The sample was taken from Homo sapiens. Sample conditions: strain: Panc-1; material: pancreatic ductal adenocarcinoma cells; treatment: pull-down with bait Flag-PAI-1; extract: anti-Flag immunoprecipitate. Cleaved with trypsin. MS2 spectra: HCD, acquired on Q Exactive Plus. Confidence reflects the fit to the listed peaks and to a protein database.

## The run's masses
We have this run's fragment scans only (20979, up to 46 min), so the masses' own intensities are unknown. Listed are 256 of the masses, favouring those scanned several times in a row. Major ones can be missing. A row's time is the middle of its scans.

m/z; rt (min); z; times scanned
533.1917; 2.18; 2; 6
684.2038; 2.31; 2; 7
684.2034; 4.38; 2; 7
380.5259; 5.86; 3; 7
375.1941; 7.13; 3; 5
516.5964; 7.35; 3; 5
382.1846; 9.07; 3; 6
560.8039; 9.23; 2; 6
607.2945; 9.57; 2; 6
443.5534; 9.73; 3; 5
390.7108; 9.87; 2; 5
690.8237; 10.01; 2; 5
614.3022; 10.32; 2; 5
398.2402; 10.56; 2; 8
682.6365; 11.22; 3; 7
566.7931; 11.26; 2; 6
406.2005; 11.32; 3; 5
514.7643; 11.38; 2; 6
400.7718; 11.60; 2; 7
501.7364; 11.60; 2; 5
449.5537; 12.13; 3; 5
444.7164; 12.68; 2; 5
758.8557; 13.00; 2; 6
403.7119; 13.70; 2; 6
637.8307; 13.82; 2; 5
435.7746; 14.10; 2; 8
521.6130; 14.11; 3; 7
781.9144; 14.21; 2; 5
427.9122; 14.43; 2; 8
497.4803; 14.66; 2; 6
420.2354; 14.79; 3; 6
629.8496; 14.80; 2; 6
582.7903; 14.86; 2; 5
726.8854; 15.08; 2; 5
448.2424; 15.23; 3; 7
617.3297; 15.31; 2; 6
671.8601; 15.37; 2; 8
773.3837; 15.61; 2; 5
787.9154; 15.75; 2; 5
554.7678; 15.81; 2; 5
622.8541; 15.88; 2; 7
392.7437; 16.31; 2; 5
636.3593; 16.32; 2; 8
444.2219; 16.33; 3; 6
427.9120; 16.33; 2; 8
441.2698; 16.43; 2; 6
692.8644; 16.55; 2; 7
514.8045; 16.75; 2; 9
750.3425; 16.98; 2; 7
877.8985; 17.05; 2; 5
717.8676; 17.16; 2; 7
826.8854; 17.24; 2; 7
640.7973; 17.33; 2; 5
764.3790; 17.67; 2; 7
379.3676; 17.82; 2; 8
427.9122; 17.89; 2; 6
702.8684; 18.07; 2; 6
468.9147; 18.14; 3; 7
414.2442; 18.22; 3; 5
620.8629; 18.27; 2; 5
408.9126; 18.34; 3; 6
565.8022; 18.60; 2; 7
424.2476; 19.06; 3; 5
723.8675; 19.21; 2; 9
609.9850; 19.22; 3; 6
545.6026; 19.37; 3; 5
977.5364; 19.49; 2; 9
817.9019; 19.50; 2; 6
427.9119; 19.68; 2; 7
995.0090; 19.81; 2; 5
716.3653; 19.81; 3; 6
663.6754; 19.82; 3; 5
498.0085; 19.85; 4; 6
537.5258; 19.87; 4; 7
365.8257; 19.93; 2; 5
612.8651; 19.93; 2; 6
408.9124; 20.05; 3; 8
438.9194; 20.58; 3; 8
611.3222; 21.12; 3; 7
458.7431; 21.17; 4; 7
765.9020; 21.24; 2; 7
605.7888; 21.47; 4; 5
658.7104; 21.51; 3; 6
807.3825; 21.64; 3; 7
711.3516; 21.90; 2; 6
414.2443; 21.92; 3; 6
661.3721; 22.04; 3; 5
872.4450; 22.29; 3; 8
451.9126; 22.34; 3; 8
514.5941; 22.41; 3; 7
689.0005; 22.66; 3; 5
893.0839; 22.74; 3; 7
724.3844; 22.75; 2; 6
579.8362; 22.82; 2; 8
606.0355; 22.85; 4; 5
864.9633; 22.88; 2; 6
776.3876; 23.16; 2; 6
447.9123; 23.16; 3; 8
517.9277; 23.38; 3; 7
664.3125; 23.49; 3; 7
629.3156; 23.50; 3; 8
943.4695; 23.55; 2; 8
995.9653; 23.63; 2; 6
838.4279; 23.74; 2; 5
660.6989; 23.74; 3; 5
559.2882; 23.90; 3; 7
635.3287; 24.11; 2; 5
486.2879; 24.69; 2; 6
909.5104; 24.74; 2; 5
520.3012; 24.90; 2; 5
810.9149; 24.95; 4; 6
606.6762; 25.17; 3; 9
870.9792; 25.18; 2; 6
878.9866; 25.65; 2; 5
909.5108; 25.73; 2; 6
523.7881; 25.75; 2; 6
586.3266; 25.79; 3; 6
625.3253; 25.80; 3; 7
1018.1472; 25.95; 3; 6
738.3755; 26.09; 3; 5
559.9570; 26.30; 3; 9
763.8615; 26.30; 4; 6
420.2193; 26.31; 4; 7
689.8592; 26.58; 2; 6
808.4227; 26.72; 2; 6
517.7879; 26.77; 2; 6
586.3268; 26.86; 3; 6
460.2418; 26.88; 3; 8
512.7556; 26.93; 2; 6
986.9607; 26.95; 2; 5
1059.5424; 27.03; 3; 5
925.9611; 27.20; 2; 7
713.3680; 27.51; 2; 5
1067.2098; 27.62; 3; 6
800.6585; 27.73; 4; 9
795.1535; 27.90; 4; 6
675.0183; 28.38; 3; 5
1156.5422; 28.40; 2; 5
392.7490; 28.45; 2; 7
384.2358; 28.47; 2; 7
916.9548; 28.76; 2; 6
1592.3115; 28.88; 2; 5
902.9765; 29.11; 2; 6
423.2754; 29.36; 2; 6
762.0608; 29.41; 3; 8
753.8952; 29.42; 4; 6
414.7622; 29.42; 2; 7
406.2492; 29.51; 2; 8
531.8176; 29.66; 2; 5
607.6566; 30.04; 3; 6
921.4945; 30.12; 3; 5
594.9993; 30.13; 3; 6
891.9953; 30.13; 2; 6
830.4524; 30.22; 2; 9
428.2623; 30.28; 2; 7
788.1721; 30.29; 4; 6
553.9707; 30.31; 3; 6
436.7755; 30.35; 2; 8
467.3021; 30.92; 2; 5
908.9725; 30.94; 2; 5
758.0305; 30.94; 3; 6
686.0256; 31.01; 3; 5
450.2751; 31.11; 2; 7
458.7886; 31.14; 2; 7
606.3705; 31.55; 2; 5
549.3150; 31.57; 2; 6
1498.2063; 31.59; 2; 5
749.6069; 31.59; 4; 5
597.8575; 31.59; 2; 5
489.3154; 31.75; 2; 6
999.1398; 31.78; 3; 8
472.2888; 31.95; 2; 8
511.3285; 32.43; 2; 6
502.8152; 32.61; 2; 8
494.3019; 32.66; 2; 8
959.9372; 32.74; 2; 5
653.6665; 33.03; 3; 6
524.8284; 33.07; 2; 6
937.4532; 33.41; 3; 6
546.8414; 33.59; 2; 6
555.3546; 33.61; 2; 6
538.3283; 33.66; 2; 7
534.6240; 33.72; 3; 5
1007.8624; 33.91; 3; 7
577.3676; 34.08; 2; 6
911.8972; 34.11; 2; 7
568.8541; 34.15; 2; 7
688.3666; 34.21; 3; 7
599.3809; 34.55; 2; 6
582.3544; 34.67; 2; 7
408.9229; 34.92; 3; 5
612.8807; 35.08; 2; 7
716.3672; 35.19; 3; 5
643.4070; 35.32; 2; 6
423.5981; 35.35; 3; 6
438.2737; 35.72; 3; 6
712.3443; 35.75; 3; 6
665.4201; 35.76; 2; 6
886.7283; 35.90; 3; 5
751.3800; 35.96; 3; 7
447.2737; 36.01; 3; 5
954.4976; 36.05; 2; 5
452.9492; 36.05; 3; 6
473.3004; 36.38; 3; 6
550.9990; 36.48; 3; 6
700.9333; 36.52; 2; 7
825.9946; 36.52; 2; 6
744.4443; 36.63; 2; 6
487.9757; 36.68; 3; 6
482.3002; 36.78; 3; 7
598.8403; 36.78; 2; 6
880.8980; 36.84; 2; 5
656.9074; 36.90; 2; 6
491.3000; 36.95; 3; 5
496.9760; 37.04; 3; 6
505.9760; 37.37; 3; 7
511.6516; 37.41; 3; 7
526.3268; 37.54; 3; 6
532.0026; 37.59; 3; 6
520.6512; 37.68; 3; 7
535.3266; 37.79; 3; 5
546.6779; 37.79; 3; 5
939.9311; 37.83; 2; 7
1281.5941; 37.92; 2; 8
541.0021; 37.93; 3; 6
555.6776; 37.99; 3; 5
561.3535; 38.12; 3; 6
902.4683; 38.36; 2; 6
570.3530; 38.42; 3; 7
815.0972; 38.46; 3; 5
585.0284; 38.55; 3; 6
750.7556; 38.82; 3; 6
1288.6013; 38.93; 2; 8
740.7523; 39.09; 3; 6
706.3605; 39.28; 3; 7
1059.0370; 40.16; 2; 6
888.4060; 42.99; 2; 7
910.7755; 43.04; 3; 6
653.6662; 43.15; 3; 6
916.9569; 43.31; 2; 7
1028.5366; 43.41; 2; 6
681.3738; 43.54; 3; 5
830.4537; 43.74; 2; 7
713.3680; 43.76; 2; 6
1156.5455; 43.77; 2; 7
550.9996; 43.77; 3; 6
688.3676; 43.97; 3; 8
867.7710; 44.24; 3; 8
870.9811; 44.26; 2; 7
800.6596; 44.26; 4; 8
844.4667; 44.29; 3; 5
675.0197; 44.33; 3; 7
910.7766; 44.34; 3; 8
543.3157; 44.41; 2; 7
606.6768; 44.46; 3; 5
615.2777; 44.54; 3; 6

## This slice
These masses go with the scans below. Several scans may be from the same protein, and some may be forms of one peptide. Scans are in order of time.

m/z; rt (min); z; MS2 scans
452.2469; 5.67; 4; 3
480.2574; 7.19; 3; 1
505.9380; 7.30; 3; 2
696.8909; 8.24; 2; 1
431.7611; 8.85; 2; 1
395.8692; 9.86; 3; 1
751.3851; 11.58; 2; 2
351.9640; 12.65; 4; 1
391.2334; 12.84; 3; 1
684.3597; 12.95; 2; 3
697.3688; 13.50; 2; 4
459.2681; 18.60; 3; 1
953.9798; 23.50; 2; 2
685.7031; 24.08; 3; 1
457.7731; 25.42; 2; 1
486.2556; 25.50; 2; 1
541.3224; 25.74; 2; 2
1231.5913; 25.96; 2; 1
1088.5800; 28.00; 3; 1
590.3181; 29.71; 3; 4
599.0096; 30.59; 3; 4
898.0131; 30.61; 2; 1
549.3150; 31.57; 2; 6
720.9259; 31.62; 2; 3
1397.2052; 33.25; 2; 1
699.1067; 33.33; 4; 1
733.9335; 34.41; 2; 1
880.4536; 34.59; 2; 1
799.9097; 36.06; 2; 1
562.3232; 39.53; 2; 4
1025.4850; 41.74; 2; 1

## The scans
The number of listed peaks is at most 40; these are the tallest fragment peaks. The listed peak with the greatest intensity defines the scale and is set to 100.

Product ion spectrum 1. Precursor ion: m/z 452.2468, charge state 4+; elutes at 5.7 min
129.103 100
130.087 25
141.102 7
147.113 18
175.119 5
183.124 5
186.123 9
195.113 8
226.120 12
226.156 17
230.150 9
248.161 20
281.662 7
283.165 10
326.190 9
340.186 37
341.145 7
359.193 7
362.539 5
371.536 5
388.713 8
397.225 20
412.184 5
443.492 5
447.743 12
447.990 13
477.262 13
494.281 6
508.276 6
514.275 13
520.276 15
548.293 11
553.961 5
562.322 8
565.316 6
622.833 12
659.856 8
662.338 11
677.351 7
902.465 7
Peak assignments:
147.113,y(1) +K
248.161,y(2) +T
562.322,y(5) +GKE
281.662,y(5)(2+)
677.351,y(6) +D
902.465,y(8) +PQ
183.124,b(1) +[Delta:H(2)C(2)]-R
565.316,b(4) +RPE
283.165,b(4)(2+)
340.186,b(5)(2+) +N
388.713,b(6)(2+) +P
622.833,b(10)(2+)
477.262,b(12)(3+) +GK
520.276,b(13)(3+) +E
553.961,b(14)(3+) +T
129.103,y(1)-H2O
130.087,y(1)-NH3
230.150,y(2)-H2O
359.193,y(3)-H2O
548.293,b(4)-NH3
662.338,b(5)-NH3
447.743,p-H2O(4+)
447.990,p-NH3(4+)
186.123,int(GK)
226.120,int(PQ)
226.156,int(PK)
341.145,int(PEN)
Proposed sequence: [Delta:H(2)C(2)]-RRPENPKPQDGKETK, fairly confident, 85% / something else, doubtful, 15%
Protein: Y-box-binding protein 1 (YBX1, P67809)

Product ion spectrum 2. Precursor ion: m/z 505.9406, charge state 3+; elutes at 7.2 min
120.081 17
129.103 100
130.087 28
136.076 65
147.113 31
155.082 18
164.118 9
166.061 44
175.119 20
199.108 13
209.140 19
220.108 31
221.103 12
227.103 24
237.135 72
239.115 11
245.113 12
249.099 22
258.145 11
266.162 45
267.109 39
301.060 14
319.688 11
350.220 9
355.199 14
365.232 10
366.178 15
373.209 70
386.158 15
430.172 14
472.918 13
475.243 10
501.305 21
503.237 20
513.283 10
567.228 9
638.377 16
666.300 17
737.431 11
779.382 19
Peak assignments:
147.113,y(1) +K
373.209,y(3) +PE
501.305,y(4) +K
319.688,y(5)(2+) +H
737.431,y(6) +V
472.918,y(11)(3+)
237.135,b(2) +VH
366.178,b(3) +E
503.237,b(4) +H
666.300,b(5) +Y
779.382,b(6) +L
129.103,y(1)-H2O
130.087,y(1)-NH3
258.145,y(2)-H2O
355.199,y(3)-H2O
209.140,a(2)
475.243,a(4)
199.108,int(PE-CO)
227.103,int(PE)
239.115,int(HE-CO)
249.099,int(HE-H2O)
266.162,int(HK)
267.109,int(HE)
350.220,int(LVH)
365.232,int(VHK)
430.172,int(EHY)
513.283,int(HYLV)
567.228,int(HEHY)
136.076,imm(Y)
Proposed sequence: VHEHYLVHKPEK, confident, 99%
Protein: Quinone oxidoreductase-like protein 1 (CRYZL1, O95825)

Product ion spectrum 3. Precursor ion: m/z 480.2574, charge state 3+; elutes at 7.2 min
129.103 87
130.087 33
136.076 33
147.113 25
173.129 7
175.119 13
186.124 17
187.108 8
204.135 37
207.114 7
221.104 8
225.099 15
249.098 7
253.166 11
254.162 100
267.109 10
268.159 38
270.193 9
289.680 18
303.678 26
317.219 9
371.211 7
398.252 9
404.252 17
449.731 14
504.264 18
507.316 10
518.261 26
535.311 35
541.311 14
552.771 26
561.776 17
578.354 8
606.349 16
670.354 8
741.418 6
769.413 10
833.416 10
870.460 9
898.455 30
Peak assignments:
147.113,y(1) +K
204.135,y(2) +G
317.219,y(3) +L
404.252,y(4) +S
541.311,y(5) +H
670.354,y(6) +E
833.416,y(7) +Y
270.193,b(2) +LR
398.252,b(3) +Q
535.311,b(4) +H
268.159,b(4)(2+)
606.349,b(5) +A
303.678,b(5)(2+)
769.413,b(6) +Y
898.455,b(7) +E
449.731,b(7)(2+)
518.261,b(8)(2+) +H
561.776,b(9)(2+) +S
129.103,y(1)-H2O
130.087,y(1)-NH3
186.124,y(2)-H2O
187.108,y(2)-NH3
253.166,b(2)-NH3
552.771,b(9)-H2O(2+)
507.316,a(4)
578.354,a(5)
741.418,a(6)
870.460,a(7)
225.099,int(HS)
249.098,int(EH-H2O)
267.109,int(EH)
136.076,imm(Y)
Proposed sequence: LRQHAYEHSLGK, confident, 99%
Protein: Perilipin-3 (PLIN3, O60664)

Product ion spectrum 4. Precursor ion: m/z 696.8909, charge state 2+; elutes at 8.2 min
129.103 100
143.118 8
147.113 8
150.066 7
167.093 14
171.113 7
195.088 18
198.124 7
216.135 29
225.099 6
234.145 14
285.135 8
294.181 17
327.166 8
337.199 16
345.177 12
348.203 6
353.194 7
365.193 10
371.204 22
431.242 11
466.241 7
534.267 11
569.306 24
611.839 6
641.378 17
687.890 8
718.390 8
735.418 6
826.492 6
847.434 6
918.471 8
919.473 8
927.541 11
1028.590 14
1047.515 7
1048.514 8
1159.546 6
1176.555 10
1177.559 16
Peak assignments:
147.113,y(1) +K
294.181,y(2) +F
431.242,y(3) +H
641.378,y(5) +PL
826.492,y(7) +GK
927.541,y(8) +T
1028.590,y(9) +T
611.839,y(11)(2+) +GH
171.113,b(2) +GI
365.193,b(4) +GH
466.241,b(5) +T
129.103,y(1)-H2O
143.118,a(2)
337.199,a(4)
687.890,p-H2O(2+)
348.203,int(PLH)
Proposed sequence: GIGHTTGKPLHFK, confident, 99%
Protein: Peptidyl-prolyl cis-trans isomerase D (PPID, Q08752)

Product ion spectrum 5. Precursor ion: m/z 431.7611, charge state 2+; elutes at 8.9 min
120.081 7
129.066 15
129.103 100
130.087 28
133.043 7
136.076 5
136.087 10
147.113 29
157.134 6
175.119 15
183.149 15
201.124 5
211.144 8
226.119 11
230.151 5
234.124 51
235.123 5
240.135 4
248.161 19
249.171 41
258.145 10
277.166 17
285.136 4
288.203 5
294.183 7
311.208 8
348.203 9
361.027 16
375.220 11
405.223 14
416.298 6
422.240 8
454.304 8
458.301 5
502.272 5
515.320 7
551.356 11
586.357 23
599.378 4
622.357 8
Peak assignments:
147.113,y(1) +K
248.161,y(2) +T
458.301,y(4) +PI
515.320,y(5) +G
586.357,y(6) +A
277.166,b(2) +[Delta:H(2)C(2)]-IH
348.203,b(3) +A
405.223,b(4) +G
129.103,y(1)-H2O
130.087,y(1)-NH3
230.151,y(2)-H2O
249.171,a(2)
226.119,int(AGP)
Proposed sequence: [Delta:H(2)C(2)]-IHAGPITK, fairly confident, 85% / something else, doubtful, 15%
Protein: 26S proteasome regulatory subunit 10B (PSMC6, P62333)

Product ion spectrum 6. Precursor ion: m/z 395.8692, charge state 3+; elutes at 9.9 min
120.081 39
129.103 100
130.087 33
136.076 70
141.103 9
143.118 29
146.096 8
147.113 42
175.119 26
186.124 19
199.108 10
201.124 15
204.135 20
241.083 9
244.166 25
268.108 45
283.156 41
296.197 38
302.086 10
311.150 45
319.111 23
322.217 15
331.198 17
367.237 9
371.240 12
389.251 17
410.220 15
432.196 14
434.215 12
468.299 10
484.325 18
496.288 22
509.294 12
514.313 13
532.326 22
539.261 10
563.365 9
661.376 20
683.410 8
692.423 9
Peak assignments:
147.113,y(1) +K
204.135,y(2) +G
389.251,y(4) +GK
311.150,b(2) +[Delta:H(2)C(2)]-FH
410.220,b(3) +V
539.261,b(4) +E
129.103,y(1)-H2O
130.087,y(1)-NH3
186.124,y(2)-H2O
371.240,y(4)-H2O
146.096,a(1)
283.156,a(2)
120.081,imm(F)
Proposed sequence: [Delta:H(2)C(2)]-FHVEEEGKGK, fairly confident, 85% / something else, doubtful, 15%
Protein: Phosphoglycerate kinase 1 (PGK1, P00558)

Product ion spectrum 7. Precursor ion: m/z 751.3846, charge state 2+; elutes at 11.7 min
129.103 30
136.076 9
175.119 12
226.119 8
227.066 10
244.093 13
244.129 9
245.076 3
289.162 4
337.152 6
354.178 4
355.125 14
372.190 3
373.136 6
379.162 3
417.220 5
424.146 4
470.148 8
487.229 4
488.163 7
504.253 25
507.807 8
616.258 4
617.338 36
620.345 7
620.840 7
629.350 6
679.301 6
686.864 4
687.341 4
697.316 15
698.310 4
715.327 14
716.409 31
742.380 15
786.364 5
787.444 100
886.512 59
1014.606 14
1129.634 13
Peak assignments:
175.119,y(1) +R
289.162,y(2) +N
417.220,y(3) +Q
504.253,y(4) +S
617.338,y(5) +L
716.409,y(6) +V
787.444,y(7) +A
886.512,y(8) +V
1014.606,y(9) +K
507.807,y(9)(2+)
1129.634,y(10) +D
629.350,y(11)(2+) +Q
686.864,y(12)(2+) +D
245.076,b(2) +ED
373.136,b(3) +Q
488.163,b(4) +D
616.258,b(5) +K
715.327,b(6) +V
786.364,b(7) +A
487.229,y(4)-NH3
620.345,y(11)-H2O(2+)
620.840,y(11)-NH3(2+)
227.066,b(2)-H2O
355.125,b(3)-H2O
470.148,b(4)-H2O
697.316,b(6)-H2O
742.380,p-H2O(2+)
244.093,int(DQ)
244.129,int(DK)
372.190,int(QDK)
Proposed sequence: EDQDKVAVLSQNR, confident, 99%
Protein: Acetyl-CoA acetyltransferase, cytosolic (ACAT2, Q9BWD1)

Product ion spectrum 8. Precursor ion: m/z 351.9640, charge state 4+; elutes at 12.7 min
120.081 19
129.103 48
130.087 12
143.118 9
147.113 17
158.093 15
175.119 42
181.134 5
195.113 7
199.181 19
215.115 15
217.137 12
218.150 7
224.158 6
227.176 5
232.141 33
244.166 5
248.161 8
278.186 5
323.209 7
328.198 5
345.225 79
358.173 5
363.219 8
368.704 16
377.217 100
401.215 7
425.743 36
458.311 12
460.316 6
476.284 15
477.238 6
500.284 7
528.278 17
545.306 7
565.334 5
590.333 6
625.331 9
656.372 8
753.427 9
Peak assignments:
175.119,y(1) +R
232.141,y(2) +G
345.225,y(3) +I
458.311,y(4) +I
278.186,y(5)(2+) +P
358.173,b(4)
528.278,b(6) +GI
656.372,b(7) +K
753.427,b(8) +P
377.217,b(8)(2+)
425.743,b(9)(2+) +P
158.093,y(1)-NH3
215.115,y(2)-NH3
328.198,y(3)-NH3
368.704,b(8)-NH3(2+)
500.284,a(6)
195.113,int(PP)
199.181,int(II-CO)
227.176,int(II)
323.209,int(KPP)
Proposed sequence: KGGDGIKPPPIIGR, confident, 99%
Protein: Obg-like ATPase 1 (OLA1, Q9NTK5)

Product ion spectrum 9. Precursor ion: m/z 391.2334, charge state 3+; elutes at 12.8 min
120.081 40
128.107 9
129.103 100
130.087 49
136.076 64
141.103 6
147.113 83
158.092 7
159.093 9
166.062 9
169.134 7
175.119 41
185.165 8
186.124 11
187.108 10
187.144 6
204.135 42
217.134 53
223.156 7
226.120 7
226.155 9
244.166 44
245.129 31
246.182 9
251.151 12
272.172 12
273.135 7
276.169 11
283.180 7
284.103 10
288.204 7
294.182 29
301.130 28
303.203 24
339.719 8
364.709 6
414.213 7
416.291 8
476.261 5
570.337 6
Peak assignments:
147.113,y(1) +K
204.135,y(2) +G
303.203,y(3) +V
416.291,y(4) +I
301.130,b(2) +YH
414.213,b(3) +L
129.103,y(1)-H2O
130.087,y(1)-NH3
186.124,y(2)-H2O
187.108,y(2)-NH3
273.135,a(2)
136.076,imm(Y)
Proposed sequence: YHLKDVIVGK, confident, 99%
Protein: Vacuolar protein sorting-associated protein 26A (VPS26A, O75436) (or a close relative)

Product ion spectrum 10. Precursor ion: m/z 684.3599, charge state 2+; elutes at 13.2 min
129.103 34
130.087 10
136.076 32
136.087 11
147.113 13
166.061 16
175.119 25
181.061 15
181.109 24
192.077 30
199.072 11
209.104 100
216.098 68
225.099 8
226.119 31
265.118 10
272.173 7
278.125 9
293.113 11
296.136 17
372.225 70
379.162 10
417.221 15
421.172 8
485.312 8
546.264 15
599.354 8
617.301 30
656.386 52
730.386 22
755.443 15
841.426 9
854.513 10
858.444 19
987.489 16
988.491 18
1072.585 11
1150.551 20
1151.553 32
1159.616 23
Peak assignments:
147.113,y(1) +K
372.225,y(3) +PQ
485.312,y(4) +L
599.354,y(5) +N
755.443,y(7) +GV
854.513,y(8) +V
1072.585,y(10) +SM
1159.616,y(11) +S
209.104,b(2) +AH
296.136,b(3) +S
129.103,y(1)-H2O
130.087,y(1)-NH3
278.125,b(3)-H2O
181.109,a(2)
Proposed sequence: AHSSMVGVNLPQK, confident, 99%
Protein: Phosphoglycerate kinase 1 (PGK1, P00558)

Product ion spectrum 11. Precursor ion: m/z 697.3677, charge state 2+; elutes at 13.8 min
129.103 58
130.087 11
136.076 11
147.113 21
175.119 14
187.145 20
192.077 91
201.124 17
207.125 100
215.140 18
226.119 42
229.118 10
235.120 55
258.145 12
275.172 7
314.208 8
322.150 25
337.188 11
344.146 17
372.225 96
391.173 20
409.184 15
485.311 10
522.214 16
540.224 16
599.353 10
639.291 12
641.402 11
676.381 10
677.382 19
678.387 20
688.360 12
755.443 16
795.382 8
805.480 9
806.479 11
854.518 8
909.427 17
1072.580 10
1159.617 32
Against scan 10, this peptide measures about 26.02 Da heavier. The peaks in common include that scan's y(1), y(3), y(4), y(5), y(7), y(8), y(10) and y(11). Shifted by that mass: scan 10's b(2) to 235.120, b(3) to 322.150.
Peak assignments:
147.113,y(1) +K
275.172,y(2) +Q
372.225,y(3) +P
485.311,y(4) +L
599.353,y(5) +N
755.443,y(7) +GV
854.518,y(8) +V
1072.580,y(10) +SM
1159.617,y(11) +S
235.120,b(2) +[Delta:H(2)C(2)]-AH
322.150,b(3) +S
409.184,b(4) +S
540.224,b(5) +M
639.291,b(6) +V
795.382,b(8) +GV
909.427,b(9) +N
129.103,y(1)-H2O
130.087,y(1)-NH3
258.145,y(2)-NH3
391.173,b(4)-H2O
522.214,b(5)-H2O
207.125,a(2)
688.360,p-H2O(2+)
226.119,int(PQ)
Proposed sequence: [Delta:H(2)C(2)]-AHSSMVGVNLPQK, fairly confident, 90%
Protein: Phosphoglycerate kinase 1 (PGK1, P00558)

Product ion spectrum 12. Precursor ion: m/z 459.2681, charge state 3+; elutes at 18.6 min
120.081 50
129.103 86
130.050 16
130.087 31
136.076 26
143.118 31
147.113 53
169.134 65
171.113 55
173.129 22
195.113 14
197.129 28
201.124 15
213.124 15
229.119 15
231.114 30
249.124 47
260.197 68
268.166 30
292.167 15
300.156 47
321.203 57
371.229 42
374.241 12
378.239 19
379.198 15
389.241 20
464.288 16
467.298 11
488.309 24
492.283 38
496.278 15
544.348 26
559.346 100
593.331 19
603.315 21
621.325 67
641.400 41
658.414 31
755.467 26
Peak assignments:
147.113,y(1) +K
260.197,y(2) +L
389.241,y(3) +E
488.309,y(4) +V
559.346,y(5) +A
658.414,y(6) +V
755.467,y(7) +P
378.239,y(7)(2+)
292.167,b(2) +KY
379.198,b(3) +S
492.283,b(4) +L
621.325,b(5) +E
129.103,y(1)-H2O
130.087,y(1)-NH3
371.229,y(3)-H2O
603.315,b(5)-H2O
464.288,a(4)
593.331,a(5)
143.118,int(VA-CO)
169.134,int(PV-CO)
171.113,int(VA)
173.129,int(SL-CO)
197.129,int(PV)
201.124,int(SL)
229.119,int(VE)
268.166,int(PVA)
300.156,int(AVE)
496.278,int(PVAVE)
136.076,imm(Y)
Proposed sequence: KYSLEPVAVELK, confident, 99%
Protein: Phosphoglycerate kinase 1 (PGK1, P00558)

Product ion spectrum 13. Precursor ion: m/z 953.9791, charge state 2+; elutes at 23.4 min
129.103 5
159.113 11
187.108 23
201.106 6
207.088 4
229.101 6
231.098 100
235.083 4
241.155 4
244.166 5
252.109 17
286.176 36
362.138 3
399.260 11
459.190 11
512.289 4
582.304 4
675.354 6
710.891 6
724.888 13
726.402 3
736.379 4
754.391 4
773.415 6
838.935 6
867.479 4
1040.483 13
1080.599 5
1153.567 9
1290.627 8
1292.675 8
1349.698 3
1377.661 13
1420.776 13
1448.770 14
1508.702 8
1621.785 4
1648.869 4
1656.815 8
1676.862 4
Peak assignments:
231.098,y(2) +PD
362.138,y(3) +M
459.190,y(4) +P
1040.483,y(10)
1153.567,y(11) +L
1290.627,y(12) +H
1377.661,y(13) +S
1508.702,y(14) +M
1621.785,y(15) +L
187.108,b(2) +SV
286.176,b(3) +V
399.260,b(4) +L
754.391,b(7) +MSH
867.479,b(8) +L
1080.599,b(10) +GR
1292.675,b(12) +PD
1349.698,b(13) +G
675.354,b(13)(2+)
1448.770,b(14) +V
724.888,b(14)(2+)
773.415,b(15)(2+) +P
1676.862,b(16) +M
838.935,b(16)(2+)
512.289,b(5)-H2O
736.379,b(7)-H2O
159.113,a(2)
726.402,a(7)
1420.776,a(14)
1648.869,a(16)
201.106,int(PM-CO)
229.101,int(PM)
Proposed sequence: SVVLMSHLGRPDGVPMPD, confident, 99%
Protein: Phosphoglycerate kinase 1 (PGK1, P00558)

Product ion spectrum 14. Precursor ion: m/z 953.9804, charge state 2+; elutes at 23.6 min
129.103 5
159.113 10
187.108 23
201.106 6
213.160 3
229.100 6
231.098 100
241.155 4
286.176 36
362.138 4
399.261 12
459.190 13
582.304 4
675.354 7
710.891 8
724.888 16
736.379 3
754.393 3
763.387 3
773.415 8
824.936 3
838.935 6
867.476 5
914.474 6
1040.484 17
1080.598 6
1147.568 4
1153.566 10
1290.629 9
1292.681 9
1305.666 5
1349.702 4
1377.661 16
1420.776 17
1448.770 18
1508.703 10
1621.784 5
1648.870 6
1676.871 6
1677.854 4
Same precursor as scan 13 and at about the same time. The peaks in common include scan 13's y(3), y(4), y(10), y(11), y(12), y(13), y(14) and y(15).
Peak assignments:
231.098,y(2) +PD
362.138,y(3) +M
459.190,y(4) +P
1040.484,y(10)
1153.566,y(11) +L
1290.629,y(12) +H
1377.661,y(13) +S
1508.703,y(14) +M
1621.784,y(15) +L
187.108,b(2) +SV
286.176,b(3) +V
399.261,b(4) +L
754.393,b(7) +MSH
867.476,b(8) +L
1080.598,b(10) +GR
1292.681,b(12) +PD
1349.702,b(13) +G
675.354,b(13)(2+)
1448.770,b(14) +V
724.888,b(14)(2+)
773.415,b(15)(2+) +P
1676.871,b(16) +M
838.935,b(16)(2+)
736.379,b(7)-H2O
159.113,a(2)
1420.776,a(14)
1648.870,a(16)
201.106,int(PM-CO)
213.160,int(VL)
229.100,int(PM)
Proposed sequence: SVVLMSHLGRPDGVPMPD, confident, 99%
Protein: Phosphoglycerate kinase 1 (PGK1, P00558)

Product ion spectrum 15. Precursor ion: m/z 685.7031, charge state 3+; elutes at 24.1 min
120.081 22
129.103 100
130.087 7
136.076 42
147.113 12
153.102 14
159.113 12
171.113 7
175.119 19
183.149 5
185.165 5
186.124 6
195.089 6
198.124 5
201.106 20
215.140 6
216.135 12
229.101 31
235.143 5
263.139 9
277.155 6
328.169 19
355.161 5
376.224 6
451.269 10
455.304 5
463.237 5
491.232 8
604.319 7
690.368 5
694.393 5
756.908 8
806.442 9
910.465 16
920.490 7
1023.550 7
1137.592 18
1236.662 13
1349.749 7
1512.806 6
Peak assignments:
175.119,y(1) +R
451.269,y(3) +YI
694.393,y(5) +KD
910.465,y(7) +SE
1023.550,y(8) +L
1137.592,y(9) +N
1236.662,y(10) +V
1349.749,y(11) +L
1512.806,y(12) +Y
756.908,y(12)(2+)
806.442,y(13)(2+) +V
920.490,y(15)(2+) +PM
216.135,b(2) +SK
198.124,b(2)-H2O
328.169,int(PMV)
376.224,int(VYL)
491.232,int(PMVY)
604.319,int(PMVYL)
136.076,imm(Y)
Proposed sequence: SKPMVYLVNLSEKDYIR, confident, 99%
Protein: Obg-like ATPase 1 (OLA1, Q9NTK5)

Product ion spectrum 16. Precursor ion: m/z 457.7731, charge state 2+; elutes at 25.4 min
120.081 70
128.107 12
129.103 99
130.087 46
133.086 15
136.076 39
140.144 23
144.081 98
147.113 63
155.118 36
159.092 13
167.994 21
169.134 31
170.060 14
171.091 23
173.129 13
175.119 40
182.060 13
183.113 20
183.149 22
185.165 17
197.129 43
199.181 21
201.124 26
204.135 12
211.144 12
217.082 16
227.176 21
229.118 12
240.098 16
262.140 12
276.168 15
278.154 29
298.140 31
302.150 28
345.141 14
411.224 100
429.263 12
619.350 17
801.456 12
Peak assignments:
147.113,y(1) +K
278.154,y(2) +M
619.350,y(5) +DLI
197.129,b(2) +[Delta:H(2)C(2)]-IG
411.224,b(4) +VD
129.103,y(1)-H2O
130.087,y(1)-NH3
169.134,a(2)
Proposed sequence: [Delta:H(2)C(2)]-IGVDLIMK, leaning, 75% / something else, doubtful, 25%
Protein: Eukaryotic translation initiation factor 3 subunit F (EIF3F, O00303), if the peptide is right

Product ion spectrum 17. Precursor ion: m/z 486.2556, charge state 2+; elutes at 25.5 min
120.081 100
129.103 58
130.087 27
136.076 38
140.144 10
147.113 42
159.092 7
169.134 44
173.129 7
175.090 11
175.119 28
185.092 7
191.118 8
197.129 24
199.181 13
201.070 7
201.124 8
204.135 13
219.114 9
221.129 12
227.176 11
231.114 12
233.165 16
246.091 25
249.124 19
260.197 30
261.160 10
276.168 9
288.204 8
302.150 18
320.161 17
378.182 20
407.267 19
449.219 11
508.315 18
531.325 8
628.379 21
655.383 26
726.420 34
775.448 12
Peak assignments:
147.113,y(1) +K
260.197,y(2) +L
407.267,y(3) +F
508.315,y(4) +T
655.383,y(5) +F
726.420,y(6) +A
246.091,b(3) +GGM
129.103,y(1)-H2O
130.087,y(1)-NH3
302.150,int(AFT-H2O)
320.161,int(AFT)
120.081,imm(F)
Proposed sequence: GGMAFTFLK, confident, 99%
Protein: Phosphoglycerate kinase 1 (PGK1, P00558)

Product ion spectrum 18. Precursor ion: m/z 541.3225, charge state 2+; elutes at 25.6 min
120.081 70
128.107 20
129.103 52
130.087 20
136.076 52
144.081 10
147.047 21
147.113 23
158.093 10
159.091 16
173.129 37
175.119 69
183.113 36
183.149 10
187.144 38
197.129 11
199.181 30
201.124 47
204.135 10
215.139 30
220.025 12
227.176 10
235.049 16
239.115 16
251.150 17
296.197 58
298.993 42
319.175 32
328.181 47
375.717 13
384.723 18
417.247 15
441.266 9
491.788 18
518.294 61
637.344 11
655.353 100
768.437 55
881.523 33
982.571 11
Peak assignments:
175.119,y(1) +R
417.247,y(3) +LE
518.294,y(4) +T
655.353,y(5) +H
328.181,y(5)(2+)
768.437,y(6) +L
384.723,y(6)(2+)
881.523,y(7) +L
441.266,y(7)(2+)
982.571,y(8) +T
491.788,y(8)(2+)
201.124,b(2) +VT
158.093,y(1)-NH3
637.344,y(5)-H2O
319.175,y(5)-H2O(2+)
375.717,y(6)-H2O(2+)
183.113,b(2)-H2O
296.197,b(3)-H2O
173.129,a(2)
187.144,int(TL-CO)
197.129,int(TL-H2O)
199.181,int(LL-CO)
215.139,int(TL)
227.176,int(LL)
239.115,int(HT)
251.150,int(LH)
Proposed sequence: VTLLHTLER, confident, 99%
Protein: Acetyl-CoA acetyltransferase, cytosolic (ACAT2, Q9BWD1)

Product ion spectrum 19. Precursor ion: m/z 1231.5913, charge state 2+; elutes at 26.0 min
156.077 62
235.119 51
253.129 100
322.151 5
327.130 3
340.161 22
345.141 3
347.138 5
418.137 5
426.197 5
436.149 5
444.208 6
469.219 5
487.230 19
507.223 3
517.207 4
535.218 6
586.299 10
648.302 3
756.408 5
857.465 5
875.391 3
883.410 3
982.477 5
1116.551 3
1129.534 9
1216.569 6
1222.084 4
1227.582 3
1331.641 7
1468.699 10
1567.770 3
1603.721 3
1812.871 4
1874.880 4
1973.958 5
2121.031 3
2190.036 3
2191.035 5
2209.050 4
Peak assignments: -
Proposed sequence: no peptide assigned

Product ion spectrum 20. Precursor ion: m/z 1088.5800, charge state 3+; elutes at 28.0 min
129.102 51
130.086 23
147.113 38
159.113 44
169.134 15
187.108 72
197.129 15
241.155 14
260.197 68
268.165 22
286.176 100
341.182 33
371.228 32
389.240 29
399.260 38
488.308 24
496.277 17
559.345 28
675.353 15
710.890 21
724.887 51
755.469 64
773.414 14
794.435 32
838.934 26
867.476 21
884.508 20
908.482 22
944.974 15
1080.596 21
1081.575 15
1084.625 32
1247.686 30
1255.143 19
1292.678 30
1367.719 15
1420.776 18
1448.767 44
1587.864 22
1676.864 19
Compared with scan 14, the neutral mass is about 1356.77 Da heavier. The peaks in common include that scan's b(10), b(12), b(13)(2+), b(14), b(14)(2+), b(15)(2+), b(16) and b(16)(2+). Shifted by that mass: scan 14's y(2) to 1587.864 (y(14) here).
Peak assignments:
147.113,y(1) +K
260.197,y(2) +L
389.240,y(3) +E
488.308,y(4) +V
559.345,y(5) +A
755.469,y(7) +PV
884.508,y(8) +E
1084.625,y(10) +SL
1247.686,y(11) +Y
1587.864,y(14) +PDK
794.435,y(14)(2+)
908.482,y(16)(2+) +PM
1367.719,y(25)(2+)
187.108,b(2) +SV
286.176,b(3) +V
399.260,b(4) +L
867.476,b(8)
1080.596,b(10) +GR
1292.678,b(12) +PD
675.353,b(13)(2+) +G
1448.767,b(14) +V
724.887,b(14)(2+)
773.414,b(15)(2+) +P
1676.864,b(16) +M
838.934,b(16)(2+)
944.974,b(18)(2+) +PD
1255.143,b(23)(2+)
129.102,y(1)-H2O
130.086,y(1)-NH3
371.228,y(3)-H2O
268.165,b(3)-H2O
159.113,a(2)
1420.776,a(14)
169.134,int(VP-CO)
197.129,int(VP)
341.182,int(PDK)
496.277,int(PVAVE)
Proposed sequence: SVVLMSHLGRPDGVPMPDKYSLEPVAVELK, confident, 99%
Protein: Phosphoglycerate kinase 1 (PGK1, P00558)

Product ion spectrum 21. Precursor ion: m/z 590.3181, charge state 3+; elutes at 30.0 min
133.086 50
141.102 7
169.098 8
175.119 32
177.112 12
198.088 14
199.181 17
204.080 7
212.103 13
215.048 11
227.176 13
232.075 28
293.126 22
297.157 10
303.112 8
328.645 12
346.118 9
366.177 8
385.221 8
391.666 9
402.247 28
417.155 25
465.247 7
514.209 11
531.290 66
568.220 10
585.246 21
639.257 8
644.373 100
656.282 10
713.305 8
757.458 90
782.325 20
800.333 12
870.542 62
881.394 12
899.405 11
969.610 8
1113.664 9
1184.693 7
Peak assignments:
175.119,y(1) +R
402.247,y(3) +NL
531.290,y(4) +E
644.373,y(5) +L
757.458,y(6) +L
870.542,y(7) +I
969.610,y(8) +V
1113.664,y(10) +GS
1184.693,y(11) +A
232.075,b(2) +AC[Carbamidomethyl]
303.112,b(3) +A
417.155,b(4) +N
514.209,b(5) +P
585.246,b(6) +A
656.282,b(7) +A
713.305,b(8) +G
800.333,b(9) +S
899.405,b(10) +V
385.221,y(3)-NH3
568.220,b(6)-NH3
639.257,b(7)-NH3
782.325,b(9)-H2O
881.394,b(10)-H2O
204.080,a(2)
141.102,int(PA-CO)
169.098,int(PA)
199.181,int(IL-CO)
212.103,int(NP)
227.176,int(IL)
297.157,int(PAAG)
346.118,int(C[Carbamidomethyl]AN)
Proposed sequence: AC[Carbamidomethyl]ANPAAGSVILLENLR, confident, 99%
Protein: Phosphoglycerate kinase 1 (PGK1, P00558)

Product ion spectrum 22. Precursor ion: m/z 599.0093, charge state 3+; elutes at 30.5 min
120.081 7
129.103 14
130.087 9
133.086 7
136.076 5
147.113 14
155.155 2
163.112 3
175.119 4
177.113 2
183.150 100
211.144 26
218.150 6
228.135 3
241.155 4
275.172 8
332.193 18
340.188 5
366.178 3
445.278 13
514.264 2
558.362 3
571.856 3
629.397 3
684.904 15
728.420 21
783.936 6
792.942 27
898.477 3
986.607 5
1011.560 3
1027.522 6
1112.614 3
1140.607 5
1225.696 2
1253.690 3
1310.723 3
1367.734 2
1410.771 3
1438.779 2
Peak assignments:
147.113,y(1) +K
218.150,y(2) +A
275.172,y(3) +G
332.193,y(4) +G
445.278,y(5) +L
558.362,y(6) +I
629.397,y(7) +A
986.607,y(10) +PFL
571.856,y(11)(2+) +R
684.904,y(13)(2+) +PE
728.420,y(14)(2+) +S
792.942,y(15)(2+) +E
211.144,b(2) +[Delta:H(2)C(2)]-AL
340.188,b(3) +E
129.103,y(1)-H2O
130.087,y(1)-NH3
783.936,y(15)-H2O(2+)
183.150,a(2)
228.135,int(LGG)
120.081,imm(F)
Proposed sequence: [Delta:H(2)C(2)]-ALESPERPFLAILGGAK, fairly confident, 85% / something else, doubtful, 15%
Protein: Phosphoglycerate kinase 1 (PGK1, P00558)

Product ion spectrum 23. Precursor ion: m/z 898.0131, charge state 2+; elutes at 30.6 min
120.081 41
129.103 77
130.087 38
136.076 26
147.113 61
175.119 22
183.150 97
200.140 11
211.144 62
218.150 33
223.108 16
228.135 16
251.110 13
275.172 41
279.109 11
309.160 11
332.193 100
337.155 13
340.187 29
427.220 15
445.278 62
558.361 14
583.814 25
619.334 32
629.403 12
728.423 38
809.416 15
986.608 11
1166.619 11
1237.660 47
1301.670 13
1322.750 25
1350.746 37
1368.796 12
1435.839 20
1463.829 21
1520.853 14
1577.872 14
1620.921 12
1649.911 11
Same neutral mass as scan 22, at another charge and at about the same time. Recurring here: that scan's y(2), y(3), y(4), y(5), y(6), y(7), y(10) and y(14)(2+).
Peak assignments:
147.113,y(1) +K
218.150,y(2) +A
275.172,y(3) +G
332.193,y(4) +G
445.278,y(5) +L
558.361,y(6) +I
629.403,y(7) +A
986.608,y(10) +PFL
1368.796,y(13) +PER
728.423,y(14)(2+) +S
211.144,b(2) +[Delta:H(2)C(2)]-AL
340.187,b(3) +E
427.220,b(4) +S
809.416,b(7) +PER
1166.619,b(10) +PFL
583.814,b(10)(2+)
1237.660,b(11) +A
619.334,b(11)(2+)
1350.746,b(12) +I
1463.829,b(13) +L
1520.853,b(14) +G
1577.872,b(15) +G
129.103,y(1)-H2O
130.087,y(1)-NH3
200.140,y(2)-H2O
183.150,a(2)
1322.750,a(12)
1435.839,a(13)
228.135,int(LGG)
120.081,imm(F)
Proposed sequence: [Delta:H(2)C(2)]-ALESPERPFLAILGGAK, leaning, 80% / something else, doubtful, 20%
Protein: Phosphoglycerate kinase 1 (PGK1, P00558), if the peptide is right

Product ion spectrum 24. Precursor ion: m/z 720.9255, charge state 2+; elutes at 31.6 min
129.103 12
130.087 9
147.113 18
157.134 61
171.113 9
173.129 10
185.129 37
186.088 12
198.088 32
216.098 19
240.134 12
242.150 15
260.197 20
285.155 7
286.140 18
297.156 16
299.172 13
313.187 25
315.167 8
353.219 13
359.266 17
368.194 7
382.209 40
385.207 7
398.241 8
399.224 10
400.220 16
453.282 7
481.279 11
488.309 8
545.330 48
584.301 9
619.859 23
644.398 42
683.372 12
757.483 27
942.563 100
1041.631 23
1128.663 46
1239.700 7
Peak assignments:
147.113,y(1) +K
260.197,y(2) +L
359.266,y(3) +V
488.309,y(4) +E
545.330,y(5) +G
644.398,y(6) +V
757.483,y(7) +I
942.563,y(9) +GQ
1041.631,y(10) +V
1128.663,y(11) +S
185.129,b(2) +AL
313.187,b(3) +Q
400.220,b(4) +S
129.103,y(1)-H2O
130.087,y(1)-NH3
1239.700,y(12)-NH3
619.859,y(12)-H2O(2+)
382.209,b(4)-H2O
481.279,b(5)-H2O
157.134,a(2)
186.088,int(GQ)
198.088,int(QS-H2O)
216.098,int(QS)
242.150,int(LQ)
285.155,int(VGQ)
286.140,int(VGE)
297.156,int(QSV-H2O)
299.172,int(GQI)
315.167,int(QSV)
385.207,int(VGEV)
398.241,int(VGQI)
399.224,int(IVGE)
Proposed sequence: ALQSVGQIVGEVLK, confident, 99%
Protein: 26S proteasome regulatory subunit 10B (PSMC6, P62333)

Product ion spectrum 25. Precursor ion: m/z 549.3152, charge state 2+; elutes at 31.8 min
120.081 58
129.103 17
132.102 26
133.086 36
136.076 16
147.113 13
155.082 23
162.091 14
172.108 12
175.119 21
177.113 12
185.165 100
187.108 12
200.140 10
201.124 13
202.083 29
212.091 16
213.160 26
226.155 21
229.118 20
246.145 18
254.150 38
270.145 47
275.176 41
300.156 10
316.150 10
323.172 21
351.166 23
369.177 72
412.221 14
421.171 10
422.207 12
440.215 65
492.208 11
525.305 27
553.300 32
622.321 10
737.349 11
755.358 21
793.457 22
Peak assignments:
132.102,y(1) +I
246.145,y(2) +N
213.160,b(2) +VL
229.118,y(2)-NH3
316.150,y(3)-NH3
185.165,a(2)
Proposed sequence: VLPGVDALSNI, fairly confident, 90%
Protein: Phosphoglycerate kinase 1 (PGK1, P00558)

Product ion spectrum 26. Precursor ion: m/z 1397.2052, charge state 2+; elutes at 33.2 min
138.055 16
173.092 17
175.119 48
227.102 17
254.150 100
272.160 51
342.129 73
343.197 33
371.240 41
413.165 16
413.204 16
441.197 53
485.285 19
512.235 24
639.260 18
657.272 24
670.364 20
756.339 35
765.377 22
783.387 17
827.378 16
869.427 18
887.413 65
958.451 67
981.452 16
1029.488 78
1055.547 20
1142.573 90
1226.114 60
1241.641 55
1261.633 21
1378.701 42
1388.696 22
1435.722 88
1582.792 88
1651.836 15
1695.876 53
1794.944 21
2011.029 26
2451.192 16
Peak assignments:
175.119,y(1) +R
371.240,y(3) +PV
485.285,y(4) +N
670.364,y(6) +GQ
887.413,y(8) +GC[Carbamidomethyl]
958.451,y(9) +A
1029.488,y(10) +A
1142.573,y(11) +L
1241.641,y(12) +V
1378.701,y(13) +H
1435.722,y(14) +G
1582.792,y(15) +F
1695.876,y(16) +I
1794.944,y(17) +V
2011.029,y(19) +SE
1055.547,y(20)(2+) +V
2451.192,y(23) +PED
1226.114,y(23)(2+)
1261.633,y(24)(2+) +A
173.092,b(2) +AT
272.160,b(3) +V
343.197,b(4) +A
783.387,b(8)
1651.836,b(16)
254.150,b(3)-H2O
765.377,b(8)-H2O
981.452,b(10)-H2O
1388.696,p-NH3(2+)
227.102,int(PE)
342.129,int(PED)
413.165,int(APED)
441.197,int(PEDV)
657.272,int(PEDVSE)
Proposed sequence: ATVAPEDVSEVIFGHVLAAGC[Carbamidomethyl]GQNPVR, confident, 99%
Protein: Acetyl-CoA acetyltransferase, cytosolic (ACAT2, Q9BWD1)

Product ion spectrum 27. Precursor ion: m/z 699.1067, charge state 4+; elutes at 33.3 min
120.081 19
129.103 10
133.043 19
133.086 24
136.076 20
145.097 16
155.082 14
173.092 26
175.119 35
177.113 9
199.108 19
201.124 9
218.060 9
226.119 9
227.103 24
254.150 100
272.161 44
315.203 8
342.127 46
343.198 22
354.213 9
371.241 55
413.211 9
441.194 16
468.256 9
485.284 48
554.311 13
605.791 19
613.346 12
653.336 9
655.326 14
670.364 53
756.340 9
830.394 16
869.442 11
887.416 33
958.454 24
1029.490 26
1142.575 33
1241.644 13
Same neutral mass as scan 26, in a different charge state and at about the same time. Shared peaks include that scan's y(3), y(4), y(6), y(8), y(9), y(10), y(11) and y(12).
Peak assignments:
175.119,y(1) +R
371.241,y(3) +PV
485.284,y(4) +N
613.346,y(5) +Q
670.364,y(6) +G
830.394,y(7) +C[Carbamidomethyl]
887.416,y(8) +G
958.454,y(9) +A
1029.490,y(10) +A
1142.575,y(11) +L
1241.644,y(12) +V
173.092,b(2) +AT
272.161,b(3) +V
343.198,b(4) +A
354.213,y(3)-NH3
468.256,y(4)-NH3
653.336,y(6)-NH3
155.082,b(2)-H2O
254.150,b(3)-H2O
145.097,a(2)
315.203,a(4)
199.108,int(PE-CO)
201.124,int(TV)
218.060,int(GC[Carbamidomethyl])
227.103,int(PE)
342.127,int(PED)
120.081,imm(F)
133.043,imm(C(cam))
Proposed sequence: ATVAPEDVSEVIFGHVLAAGC[Carbamidomethyl]GQNPVR, confident, 99%
Protein: Acetyl-CoA acetyltransferase, cytosolic (ACAT2, Q9BWD1)

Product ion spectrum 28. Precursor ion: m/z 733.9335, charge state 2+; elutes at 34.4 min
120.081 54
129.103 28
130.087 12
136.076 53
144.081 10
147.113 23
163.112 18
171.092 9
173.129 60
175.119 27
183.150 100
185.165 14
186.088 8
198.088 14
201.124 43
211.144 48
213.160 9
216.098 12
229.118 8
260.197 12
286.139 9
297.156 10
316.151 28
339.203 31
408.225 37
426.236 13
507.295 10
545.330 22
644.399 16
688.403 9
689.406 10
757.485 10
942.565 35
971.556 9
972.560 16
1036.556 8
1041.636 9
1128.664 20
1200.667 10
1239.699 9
Relative to scan 24, this peptide measures about 26.02 Da heavier. Shared peaks include that scan's y(1), y(2), y(5), y(6), y(7), y(9), y(10) and y(11). Shifted by that mass: that scan's b(2) to 211.144, b(3) to 339.203, b(4) to 426.236.
Peak assignments:
147.113,y(1) +K
260.197,y(2) +L
545.330,y(5) +GEV
644.399,y(6) +V
757.485,y(7) +I
942.565,y(9) +GQ
1041.636,y(10) +V
1128.664,y(11) +S
211.144,b(2) +[Delta:H(2)C(2)]-AL
339.203,b(3) +Q
426.236,b(4) +S
129.103,y(1)-H2O
130.087,y(1)-NH3
1239.699,y(12)-NH3
408.225,b(4)-H2O
507.295,b(5)-H2O
183.150,a(2)
185.165,int(IV-CO)
186.088,int(GQ)
198.088,int(QS-H2O)
201.124,int(EV-CO)
213.160,int(IV)
216.098,int(QS)
229.118,int(EV)
286.139,int(VGE)
Proposed sequence: [Delta:H(2)C(2)]-ALQSVGQIVGEVLK, fairly confident, 85% / something else, doubtful, 15%
Protein: 26S proteasome regulatory subunit 10B (PSMC6, P62333)

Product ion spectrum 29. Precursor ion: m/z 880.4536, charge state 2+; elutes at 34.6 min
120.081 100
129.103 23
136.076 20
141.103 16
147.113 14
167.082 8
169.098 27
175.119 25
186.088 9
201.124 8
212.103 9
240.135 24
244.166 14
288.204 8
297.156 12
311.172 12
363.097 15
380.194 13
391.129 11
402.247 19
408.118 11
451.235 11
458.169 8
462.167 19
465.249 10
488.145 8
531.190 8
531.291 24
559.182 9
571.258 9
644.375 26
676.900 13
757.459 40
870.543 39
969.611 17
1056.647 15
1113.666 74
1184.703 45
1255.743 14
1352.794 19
Against scan 21, the neutral mass is about 9.04 Da lighter. Recurring here: scan 21's y(3), y(4), y(5), y(6), y(7), y(8), y(10) and y(11). Shifted by that mass: scan 21's b(4) to 408.118.
Peak assignments:
175.119,y(1) +R
288.204,y(2) +L
402.247,y(3) +N
531.291,y(4) +E
644.375,y(5) +L
757.459,y(6) +L
870.543,y(7) +I
969.611,y(8) +V
1056.647,y(9) +S
1113.666,y(10) +G
1184.703,y(11) +A
1255.743,y(12) +A
1352.794,y(13) +P
676.900,y(13)(2+)
408.118,b(4)
488.145,b(5)-NH3
559.182,b(6)-NH3
141.103,int(PA-CO)
169.098,int(PA)
186.088,int(AN)
212.103,int(NP)
240.135,int(PAA)
297.156,int(PAAG)
Proposed sequence: AC[Trioxidation]ANPAAGSVILLENLR, fairly confident, 85% / something else, doubtful, 15%
Protein: Phosphoglycerate kinase 1 (PGK1, P00558)

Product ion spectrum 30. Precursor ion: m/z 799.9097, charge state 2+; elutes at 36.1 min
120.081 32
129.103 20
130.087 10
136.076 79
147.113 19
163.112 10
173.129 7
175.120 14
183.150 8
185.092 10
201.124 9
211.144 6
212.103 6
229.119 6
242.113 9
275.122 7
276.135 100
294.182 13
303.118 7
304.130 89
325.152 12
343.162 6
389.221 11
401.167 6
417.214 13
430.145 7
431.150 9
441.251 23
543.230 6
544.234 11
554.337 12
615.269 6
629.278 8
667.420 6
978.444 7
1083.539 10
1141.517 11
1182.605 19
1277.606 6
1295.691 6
Peak assignments:
147.113,y(1) +K
294.182,y(2) +F
441.251,y(3) +F
554.337,y(4) +I
667.420,y(5) +I
1083.539,y(9)
1182.605,y(10) +V
1295.691,y(11) +I
304.130,b(2) +[Delta:H(2)C(2)]-NY
417.214,b(3) +I
129.103,y(1)-H2O
130.087,y(1)-NH3
276.135,a(2)
389.221,a(3)
201.124,int(VE-CO)
229.119,int(VE)
401.167,int(VEDG)
120.081,imm(F)
136.076,imm(Y)
Proposed sequence: [Delta:H(2)C(2)]-NYIVEDGDIIFFK, fairly confident, 85% / something else, doubtful, 15%
Protein: Obg-like ATPase 1 (OLA1, Q9NTK5)

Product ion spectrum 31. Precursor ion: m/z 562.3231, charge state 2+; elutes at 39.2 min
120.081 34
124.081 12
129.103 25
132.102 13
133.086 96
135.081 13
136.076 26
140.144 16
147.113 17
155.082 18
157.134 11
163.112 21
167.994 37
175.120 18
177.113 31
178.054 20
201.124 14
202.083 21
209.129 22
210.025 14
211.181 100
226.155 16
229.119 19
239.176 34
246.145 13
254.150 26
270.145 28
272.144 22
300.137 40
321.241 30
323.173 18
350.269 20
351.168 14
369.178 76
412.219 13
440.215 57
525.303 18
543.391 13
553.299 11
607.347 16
Peak assignments:
132.102,y(1) +I
246.145,y(2) +N
239.176,b(2) +[Delta:H(2)C(2)]-VL
607.347,b(6)
229.119,y(2)-NH3
211.181,a(2)
Proposed sequence: [Delta:H(2)C(2)]-VLPGVDALSNI, doubtful, 35% / something else, leaning, 65%
Protein: Phosphoglycerate kinase 1 (PGK1, P00558), if the peptide is right

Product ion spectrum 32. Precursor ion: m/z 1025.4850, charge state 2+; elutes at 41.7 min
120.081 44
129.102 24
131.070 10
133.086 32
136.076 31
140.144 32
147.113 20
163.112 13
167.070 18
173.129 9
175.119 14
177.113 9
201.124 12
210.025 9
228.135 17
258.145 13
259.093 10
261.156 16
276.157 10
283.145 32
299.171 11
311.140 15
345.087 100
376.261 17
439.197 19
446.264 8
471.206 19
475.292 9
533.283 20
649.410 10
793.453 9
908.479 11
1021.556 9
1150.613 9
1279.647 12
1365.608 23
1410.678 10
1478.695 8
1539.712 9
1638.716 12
Peak assignments:
1365.608,y(13)
1478.695,y(14) +I
1638.716,y(15) +C[Carbamidomethyl]
228.135,b(3) +GVA
299.171,b(4) +A
129.102,a(2)
Proposed sequence: GVAALC[Carbamidomethyl]IGGGMGIAMC[Carbamidomethyl]VQRE, fairly confident, 90%
Protein: Acetyl-CoA acetyltransferase, cytosolic (ACAT2, Q9BWD1)
Likely also present: FYQAEMEELDFISAVEK [z=2] - y(1) 147.113, y(2) 276.157, b(2) 311.140, b(3) 439.197, y(4) 446.264, y(8) 908.479, y(9) 1021.556, y(11) 1279.647, y(12) 1410.678

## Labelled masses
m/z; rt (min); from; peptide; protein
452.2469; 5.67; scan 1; [Delta:H(2)C(2)]-RRPENPKPQDGKETK; YBX1
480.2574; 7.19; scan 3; LRQHAYEHSLGK; PLIN3
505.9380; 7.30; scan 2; VHEHYLVHKPEK; CRYZL1
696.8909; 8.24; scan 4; GIGHTTGKPLHFK; PPID
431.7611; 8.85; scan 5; [Delta:H(2)C(2)]-IHAGPITK; PSMC6
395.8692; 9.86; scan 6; [Delta:H(2)C(2)]-FHVEEEGKGK; PGK1
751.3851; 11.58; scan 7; EDQDKVAVLSQNR; ACAT2
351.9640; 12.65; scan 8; KGGDGIKPPPIIGR; OLA1
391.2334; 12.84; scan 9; YHLKDVIVGK; VPS26A (or a close relative)
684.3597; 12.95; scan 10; AHSSMVGVNLPQK; PGK1
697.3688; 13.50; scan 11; [Delta:H(2)C(2)]-AHSSMVGVNLPQK; PGK1
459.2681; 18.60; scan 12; KYSLEPVAVELK; PGK1
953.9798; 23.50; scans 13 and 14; SVVLMSHLGRPDGVPMPD; PGK1
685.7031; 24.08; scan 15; SKPMVYLVNLSEKDYIR; OLA1
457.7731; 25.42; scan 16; [Delta:H(2)C(2)]-IGVDLIMK (uncertain); EIF3F, if the peptide is right
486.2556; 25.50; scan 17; GGMAFTFLK; PGK1
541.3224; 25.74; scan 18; VTLLHTLER; ACAT2
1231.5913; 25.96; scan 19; not assigned; -
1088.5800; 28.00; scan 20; SVVLMSHLGRPDGVPMPDKYSLEPVAVELK; PGK1
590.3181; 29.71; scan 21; AC[Carbamidomethyl]ANPAAGSVILLENLR; PGK1
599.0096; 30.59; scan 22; [Delta:H(2)C(2)]-ALESPERPFLAILGGAK; PGK1
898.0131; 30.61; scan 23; [Delta:H(2)C(2)]-ALESPERPFLAILGGAK (uncertain); PGK1, if the peptide is right
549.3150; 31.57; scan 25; VLPGVDALSNI; PGK1
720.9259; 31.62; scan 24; ALQSVGQIVGEVLK; PSMC6
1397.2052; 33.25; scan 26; ATVAPEDVSEVIFGHVLAAGC[Carbamidomethyl]GQNPVR; ACAT2
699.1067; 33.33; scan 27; ATVAPEDVSEVIFGHVLAAGC[Carbamidomethyl]GQNPVR; ACAT2
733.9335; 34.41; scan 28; [Delta:H(2)C(2)]-ALQSVGQIVGEVLK; PSMC6
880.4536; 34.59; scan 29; AC[Trioxidation]ANPAAGSVILLENLR; PGK1
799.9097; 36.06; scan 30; [Delta:H(2)C(2)]-NYIVEDGDIIFFK; OLA1
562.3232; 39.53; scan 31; [Delta:H(2)C(2)]-VLPGVDALSNI (only a guess); PGK1, if the peptide is right
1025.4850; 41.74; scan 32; GVAALC[Carbamidomethyl]IGGGMGIAMC[Carbamidomethyl]VQRE; ACAT2

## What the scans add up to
- Scans 5, 24 and 28: 2 peptides of 26S proteasome regulatory subunit 10B (PSMC6, P62333). These scans cover residues 49-62 and 315-322 of its 389 residues.
- Scans 6, 10, 11, 12, 13, 14, 17, 20, 21, 22, 25 and 29: 9 peptides of Phosphoglycerate kinase 1 (PGK1, P00558). These scans cover residues 57-86, 107-133, 172-184, 200-216, 238-246 and 407-417 of its 417 residues. Scans 23 and 31 may belong here too.
- Scans 7, 18, 26, 27 and 32: 4 peptides of Acetyl-CoA acetyltransferase, cytosolic (ACAT2, Q9BWD1). These scans cover residues 45-71, 176-188, 364-372 and 378-397 of its 397 residues.
- Scans 8, 15 and 30: 3 peptides of Obg-like ATPase 1 (OLA1, Q9NTK5). These scans cover residues 5-18, 222-238 and 374-386 of its 396 residues.